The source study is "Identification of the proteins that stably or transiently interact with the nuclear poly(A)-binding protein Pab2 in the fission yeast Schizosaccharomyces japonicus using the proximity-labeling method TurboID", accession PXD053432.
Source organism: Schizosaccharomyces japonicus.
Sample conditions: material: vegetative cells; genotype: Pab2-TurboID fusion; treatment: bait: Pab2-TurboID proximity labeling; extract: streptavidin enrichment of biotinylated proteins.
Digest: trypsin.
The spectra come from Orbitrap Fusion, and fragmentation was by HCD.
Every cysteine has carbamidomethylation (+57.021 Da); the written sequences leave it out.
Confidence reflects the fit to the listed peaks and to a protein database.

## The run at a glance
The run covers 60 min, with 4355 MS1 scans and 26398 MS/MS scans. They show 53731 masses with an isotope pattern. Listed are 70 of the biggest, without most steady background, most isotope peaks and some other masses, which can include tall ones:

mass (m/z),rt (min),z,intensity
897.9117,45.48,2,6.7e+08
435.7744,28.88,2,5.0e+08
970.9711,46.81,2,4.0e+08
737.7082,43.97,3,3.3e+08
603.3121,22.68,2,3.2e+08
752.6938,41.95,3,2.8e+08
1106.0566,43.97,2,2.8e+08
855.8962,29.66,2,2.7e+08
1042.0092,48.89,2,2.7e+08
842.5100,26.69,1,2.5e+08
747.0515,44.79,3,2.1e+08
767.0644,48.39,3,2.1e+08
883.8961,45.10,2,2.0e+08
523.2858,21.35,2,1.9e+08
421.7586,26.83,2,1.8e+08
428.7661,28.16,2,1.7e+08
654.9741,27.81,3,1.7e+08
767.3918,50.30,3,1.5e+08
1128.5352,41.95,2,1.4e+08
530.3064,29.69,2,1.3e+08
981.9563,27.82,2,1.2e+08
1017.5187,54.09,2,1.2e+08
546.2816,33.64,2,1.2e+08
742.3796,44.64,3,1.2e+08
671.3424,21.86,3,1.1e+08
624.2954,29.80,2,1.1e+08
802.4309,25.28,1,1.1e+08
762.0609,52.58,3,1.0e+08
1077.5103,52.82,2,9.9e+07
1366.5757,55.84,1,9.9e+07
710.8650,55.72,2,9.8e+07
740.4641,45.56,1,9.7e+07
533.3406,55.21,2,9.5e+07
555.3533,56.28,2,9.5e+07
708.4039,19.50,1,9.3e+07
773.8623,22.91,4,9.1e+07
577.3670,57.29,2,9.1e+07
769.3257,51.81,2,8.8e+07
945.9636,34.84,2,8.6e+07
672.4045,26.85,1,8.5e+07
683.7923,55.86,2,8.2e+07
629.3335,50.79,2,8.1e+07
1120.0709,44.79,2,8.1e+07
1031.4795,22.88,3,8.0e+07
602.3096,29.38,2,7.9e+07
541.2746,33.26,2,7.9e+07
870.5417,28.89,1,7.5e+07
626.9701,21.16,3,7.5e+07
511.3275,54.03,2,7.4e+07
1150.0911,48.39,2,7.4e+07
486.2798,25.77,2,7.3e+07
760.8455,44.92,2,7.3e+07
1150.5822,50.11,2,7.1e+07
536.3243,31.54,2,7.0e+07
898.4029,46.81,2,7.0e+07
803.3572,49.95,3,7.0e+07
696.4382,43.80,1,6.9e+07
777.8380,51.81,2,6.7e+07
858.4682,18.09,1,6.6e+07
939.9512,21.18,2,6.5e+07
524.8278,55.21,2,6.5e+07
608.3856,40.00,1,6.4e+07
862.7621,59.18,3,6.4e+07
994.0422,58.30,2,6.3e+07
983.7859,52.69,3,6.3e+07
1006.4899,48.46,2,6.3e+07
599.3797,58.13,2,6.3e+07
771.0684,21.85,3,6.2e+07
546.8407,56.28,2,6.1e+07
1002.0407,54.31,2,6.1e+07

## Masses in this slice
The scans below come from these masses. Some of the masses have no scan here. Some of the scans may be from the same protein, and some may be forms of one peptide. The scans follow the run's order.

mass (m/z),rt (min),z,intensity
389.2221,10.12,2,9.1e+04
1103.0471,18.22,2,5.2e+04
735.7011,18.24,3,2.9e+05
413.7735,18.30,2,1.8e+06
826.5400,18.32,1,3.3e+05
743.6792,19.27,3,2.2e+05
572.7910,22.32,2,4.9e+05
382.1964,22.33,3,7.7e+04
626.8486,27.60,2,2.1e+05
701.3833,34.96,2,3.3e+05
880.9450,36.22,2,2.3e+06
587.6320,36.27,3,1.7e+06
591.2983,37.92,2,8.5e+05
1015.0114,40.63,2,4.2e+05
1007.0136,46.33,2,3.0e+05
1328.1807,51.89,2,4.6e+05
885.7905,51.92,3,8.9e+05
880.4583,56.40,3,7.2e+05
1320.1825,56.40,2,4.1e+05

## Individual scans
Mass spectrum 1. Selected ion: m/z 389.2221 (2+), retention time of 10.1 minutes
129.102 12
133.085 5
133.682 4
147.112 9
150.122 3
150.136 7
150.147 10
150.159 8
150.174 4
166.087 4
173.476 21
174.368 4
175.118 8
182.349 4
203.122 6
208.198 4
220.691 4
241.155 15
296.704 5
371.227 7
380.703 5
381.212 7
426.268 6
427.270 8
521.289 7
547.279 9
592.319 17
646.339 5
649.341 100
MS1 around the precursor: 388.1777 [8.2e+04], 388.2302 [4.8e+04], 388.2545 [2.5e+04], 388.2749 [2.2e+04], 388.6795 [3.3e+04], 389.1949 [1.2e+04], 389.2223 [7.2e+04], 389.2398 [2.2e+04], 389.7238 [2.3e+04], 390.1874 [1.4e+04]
Assignment: KGAAQFR
Assignment confidence: good, 85%
Could also be: none
Protein: K37 (rpl8b, B6JUU0)
Fragment matches: 175.118 y(1), 380.703 p-NH3²⁺, 521.289 y(4), 592.319 y(5), 649.341 y(6)

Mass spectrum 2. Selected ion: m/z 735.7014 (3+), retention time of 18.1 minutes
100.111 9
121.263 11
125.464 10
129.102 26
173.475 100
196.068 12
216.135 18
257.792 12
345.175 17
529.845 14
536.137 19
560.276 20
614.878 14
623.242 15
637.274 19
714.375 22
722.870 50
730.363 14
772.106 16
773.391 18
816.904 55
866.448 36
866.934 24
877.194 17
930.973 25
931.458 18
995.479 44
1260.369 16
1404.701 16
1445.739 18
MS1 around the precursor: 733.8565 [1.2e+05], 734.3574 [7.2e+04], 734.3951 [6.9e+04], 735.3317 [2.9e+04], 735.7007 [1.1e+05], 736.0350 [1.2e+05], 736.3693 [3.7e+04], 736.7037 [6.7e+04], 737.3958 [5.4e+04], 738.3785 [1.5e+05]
Assignment: SKEEVSTPATAATEKDEAVNK
Assignment confidence: good, 90%
Could also be: none
Protein: Single-stranded telomeric binding protein Tgc1 (tcg1, B6K7Z0)
Fragment matches: 129.102 y(1)-H2O, 216.135 b(2), 345.175 b(3), 722.870 y(14)²⁺, 773.391 y(15)²⁺, 816.904 y(16)²⁺, 866.448 y(17)²⁺, 930.973 y(18)²⁺, 995.479 y(19)²⁺

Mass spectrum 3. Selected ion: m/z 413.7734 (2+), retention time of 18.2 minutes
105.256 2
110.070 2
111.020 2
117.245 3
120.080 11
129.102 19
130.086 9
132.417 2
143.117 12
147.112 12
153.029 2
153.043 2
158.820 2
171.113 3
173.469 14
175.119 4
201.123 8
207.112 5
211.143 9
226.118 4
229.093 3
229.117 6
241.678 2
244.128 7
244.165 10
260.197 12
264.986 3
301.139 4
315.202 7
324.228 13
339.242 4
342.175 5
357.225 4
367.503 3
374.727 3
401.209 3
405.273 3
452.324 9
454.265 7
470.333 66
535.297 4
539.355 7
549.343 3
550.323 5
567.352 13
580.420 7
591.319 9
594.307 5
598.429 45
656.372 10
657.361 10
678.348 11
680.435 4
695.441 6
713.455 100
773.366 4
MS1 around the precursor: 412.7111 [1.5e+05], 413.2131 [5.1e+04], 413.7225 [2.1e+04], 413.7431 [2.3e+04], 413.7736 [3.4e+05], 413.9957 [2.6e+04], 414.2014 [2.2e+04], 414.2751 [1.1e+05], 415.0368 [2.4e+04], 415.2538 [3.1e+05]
Assignment: IDKPLLK
Assignment confidence: firm, 99%
Could also be: none
Protein: K37 (rpl8b, B6JUU0)
Fragment matches: 129.102 y(1)-H2O, 130.086 y(1)-NH3, 147.112 y(1), 201.123 a(2), 211.143 int PL, 229.117 b(2), 244.128 int DK, 260.197 y(2), 324.228 int PLL, 452.324 y(4)-H2O, 454.265 b(4), 470.333 y(4), 539.355 a(5), 549.343 b(5)-H2O, 550.323 b(5)-NH3, 567.352 b(5), 598.429 y(5), 680.435 b(6), 695.441 y(6)-H2O, 713.455 y(6)

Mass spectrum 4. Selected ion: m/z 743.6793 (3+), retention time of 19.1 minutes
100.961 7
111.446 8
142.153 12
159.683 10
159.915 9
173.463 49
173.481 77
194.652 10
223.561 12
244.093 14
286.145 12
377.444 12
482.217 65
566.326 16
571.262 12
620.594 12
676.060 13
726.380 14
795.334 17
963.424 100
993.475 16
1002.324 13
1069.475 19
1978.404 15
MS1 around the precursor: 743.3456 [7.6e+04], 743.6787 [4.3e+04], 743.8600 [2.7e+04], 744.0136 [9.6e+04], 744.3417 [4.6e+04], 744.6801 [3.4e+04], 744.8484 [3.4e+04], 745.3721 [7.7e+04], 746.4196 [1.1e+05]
Assignment: NEAEEEKPAAPVPASEESSEK selected as M+1
Assignment confidence: tentative, 60%
Could also be: none
Protein: Single-stranded telomeric binding protein Tgc1 (tcg1, B6K7Z0), if the peptide is right
Fragment matches: 244.093 b(2), 482.217 y(9)²⁺, 571.262 y(11)-H2O²⁺, 795.334 y(7), 963.424 y(9), 1069.475 b(10)

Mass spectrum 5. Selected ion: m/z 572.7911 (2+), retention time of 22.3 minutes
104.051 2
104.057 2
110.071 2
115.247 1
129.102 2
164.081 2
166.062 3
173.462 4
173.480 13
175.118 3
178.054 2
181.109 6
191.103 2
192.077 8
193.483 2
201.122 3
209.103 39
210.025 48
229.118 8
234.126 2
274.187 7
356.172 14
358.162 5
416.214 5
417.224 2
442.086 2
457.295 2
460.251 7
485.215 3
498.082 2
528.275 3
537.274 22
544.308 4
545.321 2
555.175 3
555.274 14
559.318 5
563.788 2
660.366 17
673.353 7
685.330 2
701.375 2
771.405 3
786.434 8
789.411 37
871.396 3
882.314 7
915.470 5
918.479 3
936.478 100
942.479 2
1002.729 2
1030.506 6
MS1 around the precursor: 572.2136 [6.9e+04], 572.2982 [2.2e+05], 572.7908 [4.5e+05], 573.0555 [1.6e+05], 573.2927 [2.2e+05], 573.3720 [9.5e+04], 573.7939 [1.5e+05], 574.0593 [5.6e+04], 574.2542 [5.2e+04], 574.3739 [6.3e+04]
Assignment: AHFETVGEVR
Assignment confidence: firm, 99%
Could also be: none
Protein: Single-stranded telomeric binding protein Tgc1 (tcg1, B6K7Z0)
Fragment matches: 110.071 imm. H, 175.118 y(1), 181.109 a(2), 201.122 int TV, 209.103 b(2), 229.118 int EV, 274.187 y(2), 356.172 b(3), 460.251 y(4), 485.215 b(4), 537.274 y(9)²⁺, 559.318 y(5), 563.788 p-H2O²⁺, 660.366 y(6), 685.330 b(6), 771.405 y(7)-H2O, 789.411 y(7), 871.396 b(8), 936.478 y(8)

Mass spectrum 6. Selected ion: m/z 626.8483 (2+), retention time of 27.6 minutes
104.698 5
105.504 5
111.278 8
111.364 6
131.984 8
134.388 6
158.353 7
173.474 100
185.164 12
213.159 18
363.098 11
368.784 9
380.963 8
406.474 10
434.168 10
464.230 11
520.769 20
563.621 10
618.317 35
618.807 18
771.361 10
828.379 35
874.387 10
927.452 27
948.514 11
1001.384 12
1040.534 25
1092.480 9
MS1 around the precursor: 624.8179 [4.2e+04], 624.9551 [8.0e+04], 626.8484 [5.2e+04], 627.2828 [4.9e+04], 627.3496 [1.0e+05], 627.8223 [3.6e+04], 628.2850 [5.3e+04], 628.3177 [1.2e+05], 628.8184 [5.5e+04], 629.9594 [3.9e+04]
Assignment: VIIVGHDVDTGK
Assignment confidence: good, 90%
Could also be: none
Protein: K37 (rpl8b, B6JUU0)
Fragment matches: 185.164 a(2), 213.159 b(2), 464.230 y(9)²⁺, 520.769 y(10)²⁺, 771.361 y(7), 828.379 y(8), 927.452 y(9), 948.514 b(9), 1040.534 y(10)

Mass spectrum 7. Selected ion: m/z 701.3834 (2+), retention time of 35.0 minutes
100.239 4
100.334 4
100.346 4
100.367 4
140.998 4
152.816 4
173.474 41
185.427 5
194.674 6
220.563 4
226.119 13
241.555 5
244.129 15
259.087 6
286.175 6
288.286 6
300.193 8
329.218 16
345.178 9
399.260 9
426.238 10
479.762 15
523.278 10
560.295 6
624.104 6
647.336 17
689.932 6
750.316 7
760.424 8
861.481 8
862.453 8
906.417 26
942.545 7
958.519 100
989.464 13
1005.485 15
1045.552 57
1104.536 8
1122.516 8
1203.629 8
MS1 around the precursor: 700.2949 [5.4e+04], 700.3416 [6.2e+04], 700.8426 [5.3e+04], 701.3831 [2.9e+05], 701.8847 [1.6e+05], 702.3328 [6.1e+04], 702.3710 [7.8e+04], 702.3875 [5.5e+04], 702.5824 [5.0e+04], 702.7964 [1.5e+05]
Assignment: VSGLSPTLSNEGLK
Assignment confidence: firm, 99%
Could also be: none
Protein: Single-stranded telomeric binding protein Tgc1 (tcg1, B6K7Z0)
Fragment matches: 226.119 b(3)-H2O, 244.129 b(3), 300.193 y(3)-NH3, 345.178 int SGLS, 426.238 b(5)-H2O, 479.762 y(9)²⁺, 523.278 y(10)²⁺, 560.295 y(5), 647.336 y(6), 760.424 y(7), 861.481 y(8), 958.519 y(9), 1045.552 y(10)

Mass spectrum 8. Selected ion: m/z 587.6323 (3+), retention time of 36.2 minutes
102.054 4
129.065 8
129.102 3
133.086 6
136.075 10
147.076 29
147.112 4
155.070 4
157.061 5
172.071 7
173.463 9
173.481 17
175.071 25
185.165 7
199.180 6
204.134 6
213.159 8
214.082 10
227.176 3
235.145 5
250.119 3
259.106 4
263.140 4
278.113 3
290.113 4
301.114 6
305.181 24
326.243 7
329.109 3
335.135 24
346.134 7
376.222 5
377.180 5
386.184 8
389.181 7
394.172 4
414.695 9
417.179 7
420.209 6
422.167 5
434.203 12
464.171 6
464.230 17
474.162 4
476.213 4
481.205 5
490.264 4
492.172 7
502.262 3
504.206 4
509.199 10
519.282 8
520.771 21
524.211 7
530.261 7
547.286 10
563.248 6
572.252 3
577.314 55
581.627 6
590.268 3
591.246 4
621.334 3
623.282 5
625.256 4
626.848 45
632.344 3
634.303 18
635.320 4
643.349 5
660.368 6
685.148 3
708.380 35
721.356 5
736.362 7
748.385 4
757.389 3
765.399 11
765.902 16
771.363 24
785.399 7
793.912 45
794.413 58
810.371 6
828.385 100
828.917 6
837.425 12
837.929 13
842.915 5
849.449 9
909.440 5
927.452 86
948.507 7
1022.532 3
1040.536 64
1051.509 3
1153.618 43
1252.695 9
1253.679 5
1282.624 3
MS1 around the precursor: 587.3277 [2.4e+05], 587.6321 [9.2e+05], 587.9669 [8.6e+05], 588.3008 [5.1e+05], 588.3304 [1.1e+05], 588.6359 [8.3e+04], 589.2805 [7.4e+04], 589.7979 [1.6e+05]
Against scan 6, the neutral mass is about 508.19 Da heavier. The peaks in common include that scan's y(7), y(8), y(9), y(9)²⁺, y(10) and y(10)²⁺. Shifted by that mass: that scan's b(2) to 721.356 (b(7) here).
Assignment: SSGNYVIIVGHDVDTGK
Assignment confidence: firm, 99%
Could also be: none
Protein: K37 (rpl8b, B6JUU0)
Fragment matches: 129.102 y(1)-H2O, 136.075 imm. Y, 147.076 a(2), 147.112 y(1), 157.061 b(2)-H2O, 172.071 int GN, 175.071 b(2), 185.165 int VI-CO, 199.180 int II-CO, 204.134 y(2), 213.159 int VI, 214.082 b(3)-H2O, 227.176 int II, 235.145 int YV-CO, 250.119 int NY-CO, 259.106 int SGN, 263.140 int YV, 278.113 int NY, 305.181 y(3), 326.243 int VII, 329.109 b(4)-NH3, 335.135 int GNY, 346.134 b(4), 376.222 int YVI, 377.180 y(7)-H2O²⁺, 386.184 y(7)²⁺, 414.695 y(8)²⁺, 420.209 y(4), 422.167 int SGNY, 434.203 int GNYV, 464.230 y(9)²⁺, 481.205 a(5), 490.264 int NYVI, 492.172 b(5)-NH3, 509.199 b(5), 519.282 y(5), 520.771 y(10)²⁺, 577.314 y(11)²⁺, 581.627 p-H2O³⁺, 591.246 b(6)-NH3, 626.848 y(12)²⁺, 634.303 y(6), 708.380 y(13)²⁺, 721.356 b(7), 765.399 y(14)²⁺, 765.902 y(14)²⁺ M+1, 771.363 y(7), 785.399 y(15)-NH3²⁺, 793.912 y(15)²⁺, 794.413 y(15)²⁺ M+1, 810.371 y(8)-H2O, 828.385 y(8), 828.917 y(16)-NH3²⁺, 837.425 y(16)²⁺, 837.929 y(16)²⁺ M+1, 909.440 y(9)-H2O, 927.452 y(9), 1022.532 y(10)-H2O, 1040.536 y(10), 1153.618 y(11), 1252.695 y(12)

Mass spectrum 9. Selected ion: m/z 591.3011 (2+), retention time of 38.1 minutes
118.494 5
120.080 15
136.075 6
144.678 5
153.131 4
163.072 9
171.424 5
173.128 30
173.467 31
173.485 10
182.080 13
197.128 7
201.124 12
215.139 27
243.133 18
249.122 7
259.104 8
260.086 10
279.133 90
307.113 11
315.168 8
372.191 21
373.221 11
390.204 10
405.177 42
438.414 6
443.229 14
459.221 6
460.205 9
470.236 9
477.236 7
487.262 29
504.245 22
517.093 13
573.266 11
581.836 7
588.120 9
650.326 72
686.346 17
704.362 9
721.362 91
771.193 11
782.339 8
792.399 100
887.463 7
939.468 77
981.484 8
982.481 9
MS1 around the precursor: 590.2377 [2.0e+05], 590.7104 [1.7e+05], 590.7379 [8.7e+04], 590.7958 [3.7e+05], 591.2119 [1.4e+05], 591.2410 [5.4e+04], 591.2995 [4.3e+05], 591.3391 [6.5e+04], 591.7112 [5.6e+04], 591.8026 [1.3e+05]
Assignment: ELFAAYNPTR
Assignment confidence: firm, 99%
Could also be: none
Protein: Single-stranded telomeric binding protein Tgc1 (tcg1, B6K7Z0)
Fragment matches: 120.080 imm. F, 136.075 imm. Y, 215.139 a(2), 243.133 b(2), 372.191 b(3)-H2O, 373.221 y(3), 390.204 b(3), 443.229 b(4)-H2O, 470.236 y(8)²⁺, 487.262 y(4), 650.326 y(5), 721.362 y(6), 792.399 y(7), 939.468 y(8)

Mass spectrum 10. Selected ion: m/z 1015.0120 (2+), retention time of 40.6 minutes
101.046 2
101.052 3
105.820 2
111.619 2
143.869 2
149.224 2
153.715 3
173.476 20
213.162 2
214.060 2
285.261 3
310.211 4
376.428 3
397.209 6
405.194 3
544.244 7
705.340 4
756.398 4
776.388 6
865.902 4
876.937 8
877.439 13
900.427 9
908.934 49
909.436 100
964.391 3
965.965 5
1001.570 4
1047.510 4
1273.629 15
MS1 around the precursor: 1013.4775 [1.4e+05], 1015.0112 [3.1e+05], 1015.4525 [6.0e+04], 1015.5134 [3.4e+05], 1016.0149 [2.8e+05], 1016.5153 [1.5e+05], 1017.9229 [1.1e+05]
Assignment: VLPIGEM(+15.99)PEGTIASNVEEK
Assignment confidence: good, 90%
Could also be: none
Protein: K37 (rpl8b, B6JUU0)
Fragment matches: 213.162 b(2), 310.211 b(3), 397.209 int PIGE, 405.194 y(3), 544.244 int PIGEM(+15.99), 705.340 y(6), 756.398 b(7), 776.388 y(7), 876.937 y(17)-CH4SO²⁺, 877.439 y(17)-CH4SO²⁺ M+1, 900.427 y(17)-NH3²⁺, 908.934 y(17)²⁺, 909.436 y(17)²⁺ M+1, 1273.629 y(12)

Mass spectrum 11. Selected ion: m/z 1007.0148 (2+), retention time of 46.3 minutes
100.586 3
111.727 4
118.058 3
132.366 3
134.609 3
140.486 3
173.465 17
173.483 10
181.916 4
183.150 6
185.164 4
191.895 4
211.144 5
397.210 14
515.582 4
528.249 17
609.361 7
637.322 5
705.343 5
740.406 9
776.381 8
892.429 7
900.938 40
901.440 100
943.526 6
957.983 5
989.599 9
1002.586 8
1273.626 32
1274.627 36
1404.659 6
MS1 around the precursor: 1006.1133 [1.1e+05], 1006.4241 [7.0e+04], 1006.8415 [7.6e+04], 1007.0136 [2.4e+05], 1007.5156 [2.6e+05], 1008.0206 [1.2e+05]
Relative to scan 10, the neutral mass is about 15.99 Da lighter. Shared peaks include that scan's y(6), y(7) and y(12). Shifted by that mass, divided by the ion's charge: scan 10's b(7) to 740.406, y(17)²⁺ to 900.938.
Assignment: VLPIGEMPEGTIASNVEEK
Assignment confidence: good, 90%
Could also be: none
Protein: K37 (rpl8b, B6JUU0)
Fragment matches: 185.164 a(2), 397.210 int PIGE, 528.249 int PIGEM, 609.361 b(6), 637.322 y(12)²⁺, 705.343 y(6), 740.406 b(7), 776.381 y(7), 892.429 y(17)-NH3²⁺, 900.938 y(17)²⁺, 1273.626 y(12), 1274.627 y(12) M+1, 1404.659 y(13)

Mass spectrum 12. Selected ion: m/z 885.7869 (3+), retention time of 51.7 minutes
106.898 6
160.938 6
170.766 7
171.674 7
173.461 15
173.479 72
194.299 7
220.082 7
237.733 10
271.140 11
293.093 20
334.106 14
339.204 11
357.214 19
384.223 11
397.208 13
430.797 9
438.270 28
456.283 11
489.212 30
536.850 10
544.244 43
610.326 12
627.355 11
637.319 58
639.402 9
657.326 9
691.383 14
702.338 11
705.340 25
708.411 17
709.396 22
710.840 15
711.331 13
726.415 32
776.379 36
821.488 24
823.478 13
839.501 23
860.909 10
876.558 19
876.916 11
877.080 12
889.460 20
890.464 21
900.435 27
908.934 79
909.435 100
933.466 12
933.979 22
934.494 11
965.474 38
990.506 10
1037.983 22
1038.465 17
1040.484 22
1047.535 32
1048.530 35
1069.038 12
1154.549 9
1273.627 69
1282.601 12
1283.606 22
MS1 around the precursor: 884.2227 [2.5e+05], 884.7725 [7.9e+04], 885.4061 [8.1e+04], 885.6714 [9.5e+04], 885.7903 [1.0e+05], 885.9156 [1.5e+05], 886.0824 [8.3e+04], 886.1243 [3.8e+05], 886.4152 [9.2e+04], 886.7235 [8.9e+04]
Relative to scan 10, the neutral mass is about 626.33 Da heavier. Shared peaks include that scan's y(6), y(7), y(12) and y(17)²⁺. Moved by the same mass: scan 10's b(2) to 839.501 (b(9) here).
Assignment: AALTVGNVLPIGEM(+15.99)PEGTIASNVEEK
Assignment confidence: good, 90%
Could also be: none
Protein: K37 (rpl8b, B6JUU0)
Fragment matches: 271.140 int VGN, 334.106 int GEM(+15.99), 339.204 b(4)-H2O, 357.214 b(4), 384.223 int GNVL, 397.208 int PIGE, 438.270 b(5)-H2O, 456.283 b(5), 544.244 int PIGEM(+15.99), 610.326 b(7)-NH3, 627.355 b(7), 637.319 y(12)²⁺, 705.340 y(6), 708.411 b(8)-H2O, 709.396 b(8)-NH3, 710.840 y(13)²⁺, 726.415 b(8), 776.379 y(7), 821.488 b(9)-H2O, 839.501 b(9), 889.460 y(8), 890.464 y(8) M+1, 900.435 y(17)-NH3²⁺, 908.934 y(17)²⁺, 909.435 y(17)²⁺ M+1, 965.474 y(18)²⁺, 990.506 y(9), 1047.535 y(10), 1048.530 y(10) M+1, 1273.627 y(12)

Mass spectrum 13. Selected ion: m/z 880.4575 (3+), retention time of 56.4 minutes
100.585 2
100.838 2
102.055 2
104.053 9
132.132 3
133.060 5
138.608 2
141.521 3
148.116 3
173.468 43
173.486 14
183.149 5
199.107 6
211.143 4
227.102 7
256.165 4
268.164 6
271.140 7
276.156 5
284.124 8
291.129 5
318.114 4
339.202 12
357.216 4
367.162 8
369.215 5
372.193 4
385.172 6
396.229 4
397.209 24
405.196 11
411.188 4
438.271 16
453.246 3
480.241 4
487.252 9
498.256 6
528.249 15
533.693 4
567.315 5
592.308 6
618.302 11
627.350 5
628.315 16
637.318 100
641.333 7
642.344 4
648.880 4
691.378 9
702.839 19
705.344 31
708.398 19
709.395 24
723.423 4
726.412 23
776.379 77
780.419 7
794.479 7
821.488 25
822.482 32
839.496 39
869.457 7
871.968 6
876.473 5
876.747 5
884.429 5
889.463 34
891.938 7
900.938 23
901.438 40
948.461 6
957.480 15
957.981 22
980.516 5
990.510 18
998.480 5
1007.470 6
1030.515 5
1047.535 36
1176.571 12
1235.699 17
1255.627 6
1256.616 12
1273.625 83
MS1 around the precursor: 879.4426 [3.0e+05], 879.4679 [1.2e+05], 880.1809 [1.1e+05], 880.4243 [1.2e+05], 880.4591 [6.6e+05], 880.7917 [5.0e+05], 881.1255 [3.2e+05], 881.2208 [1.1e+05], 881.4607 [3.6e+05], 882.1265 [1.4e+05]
Compared with scan 12, the neutral mass is about 15.99 Da lighter. Shared peaks include scan 12's b(9), y(6), y(7), y(8), y(9), y(10), y(12) and y(12)²⁺. Shifted by that mass, divided by the ion's charge: scan 12's y(13)²⁺ to 702.839, y(17)²⁺ to 900.938, y(18)²⁺ to 957.480.
Assignment: AALTVGNVLPIGEMPEGTIASNVEEK
Assignment confidence: firm, 99%
Could also be: none
Protein: K37 (rpl8b, B6JUU0)
Fragment matches: 102.055 imm. E, 104.053 imm. M, 183.149 int LP-CO, 199.107 int PE-CO, 211.143 int LP, 227.102 int PE, 256.165 b(3), 268.164 int PIG, 271.140 int VGN, 276.156 y(2), 284.124 int PEG, 318.114 int GEM, 339.202 b(4)-H2O, 357.216 b(4), 385.172 int PEGT, 397.209 int PIGE, 405.196 y(3), 438.271 b(5)-H2O, 487.252 y(9)-NH3²⁺, 498.256 int PEGTI, 528.249 int PIGEM, 618.302 y(5), 627.350 b(7), 628.315 y(12)-H2O²⁺, 637.318 y(12)²⁺, 702.839 y(13)²⁺, 705.344 y(6), 708.398 b(8)-H2O, 709.395 b(8)-NH3, 726.412 b(8), 776.379 y(7), 821.488 b(9)-H2O, 822.482 b(9)-NH3, 839.496 b(9), 889.463 y(8), 891.938 y(17)-H2O²⁺, 900.938 y(17)²⁺, 901.438 y(17)²⁺ M+1, 948.461 y(18)-H2O²⁺, 957.480 y(18)²⁺, 957.981 y(18)²⁺ M+1, 990.510 y(9), 1030.515 y(10)-NH3, 1047.535 y(10), 1176.571 y(11), 1235.699 b(13), 1255.627 y(12)-H2O, 1256.616 y(12)-NH3, 1273.625 y(12)

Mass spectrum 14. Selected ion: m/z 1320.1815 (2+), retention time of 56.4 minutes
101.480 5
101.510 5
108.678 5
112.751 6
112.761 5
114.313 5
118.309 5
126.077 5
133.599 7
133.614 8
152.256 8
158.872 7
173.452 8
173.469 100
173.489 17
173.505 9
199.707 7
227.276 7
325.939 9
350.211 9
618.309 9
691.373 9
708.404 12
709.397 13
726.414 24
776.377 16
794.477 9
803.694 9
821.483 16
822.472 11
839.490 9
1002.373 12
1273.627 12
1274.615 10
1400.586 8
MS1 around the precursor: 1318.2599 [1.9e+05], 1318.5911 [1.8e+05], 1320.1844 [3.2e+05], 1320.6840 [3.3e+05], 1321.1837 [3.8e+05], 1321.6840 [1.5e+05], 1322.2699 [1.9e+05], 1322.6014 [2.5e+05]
Same neutral mass as scan 13, at another charge and at about the same time. The peaks in common include scan 13's b(8), b(9), y(5), y(7) and y(12).
Assignment: AALTVGNVLPIGEMPEGTIASNVEEK
Assignment confidence: tentative, 60%
Could also be: none
Protein: K37 (rpl8b, B6JUU0), if the peptide is right
Fragment matches: 618.309 y(5), 708.404 b(8)-H2O, 726.414 b(8), 776.377 y(7), 821.483 b(9)-H2O, 822.472 b(9)-NH3, 839.490 b(9), 1273.627 y(12)

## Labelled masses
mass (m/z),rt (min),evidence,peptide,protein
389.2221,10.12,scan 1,KGAAQFR,rpl8b
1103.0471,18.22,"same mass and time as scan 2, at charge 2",SKEEVSTPATAATEKDEAVNK,tcg1
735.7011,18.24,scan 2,SKEEVSTPATAATEKDEAVNK,tcg1
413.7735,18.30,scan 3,IDKPLLK,rpl8b
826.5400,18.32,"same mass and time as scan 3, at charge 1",IDKPLLK,rpl8b
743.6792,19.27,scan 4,NEAEEEKPAAPVPASEESSEK selected as M+1 (uncertain),"tcg1, if the peptide is right"
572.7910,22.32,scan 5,AHFETVGEVR,tcg1
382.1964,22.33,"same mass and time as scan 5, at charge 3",AHFETVGEVR,tcg1
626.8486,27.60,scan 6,VIIVGHDVDTGK,rpl8b
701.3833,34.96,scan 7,VSGLSPTLSNEGLK,tcg1
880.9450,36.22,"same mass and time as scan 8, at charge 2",SSGNYVIIVGHDVDTGK,rpl8b
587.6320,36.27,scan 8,SSGNYVIIVGHDVDTGK,rpl8b
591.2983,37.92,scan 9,ELFAAYNPTR,tcg1
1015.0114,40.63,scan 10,VLPIGEM(+15.99)PEGTIASNVEEK,rpl8b
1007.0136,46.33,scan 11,VLPIGEMPEGTIASNVEEK,rpl8b
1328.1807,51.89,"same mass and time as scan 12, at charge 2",AALTVGNVLPIGEM(+15.99)PEGTIASNVEEK,rpl8b
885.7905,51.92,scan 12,AALTVGNVLPIGEM(+15.99)PEGTIASNVEEK,rpl8b
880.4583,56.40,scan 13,AALTVGNVLPIGEMPEGTIASNVEEK,rpl8b
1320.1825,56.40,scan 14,AALTVGNVLPIGEMPEGTIASNVEEK (uncertain),"rpl8b, if the peptide is right"

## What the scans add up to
- Scans 1, 3, 6, 8, 10, 11, 12 and 13: 6 peptides of K37 (rpl8b, B6JUU0). These scans cover residues 23-29, 93-118, 128-144 and 174-180 of its 253 residues. Scan 14 may belong here too.
- Scans 2, 5, 7 and 9: 4 peptides of Single-stranded telomeric binding protein Tgc1 (tcg1, B6K7Z0). These scans cover residues 52-61, 151-171 and 211-234 of its 385 residues. Scan 4 may belong here too.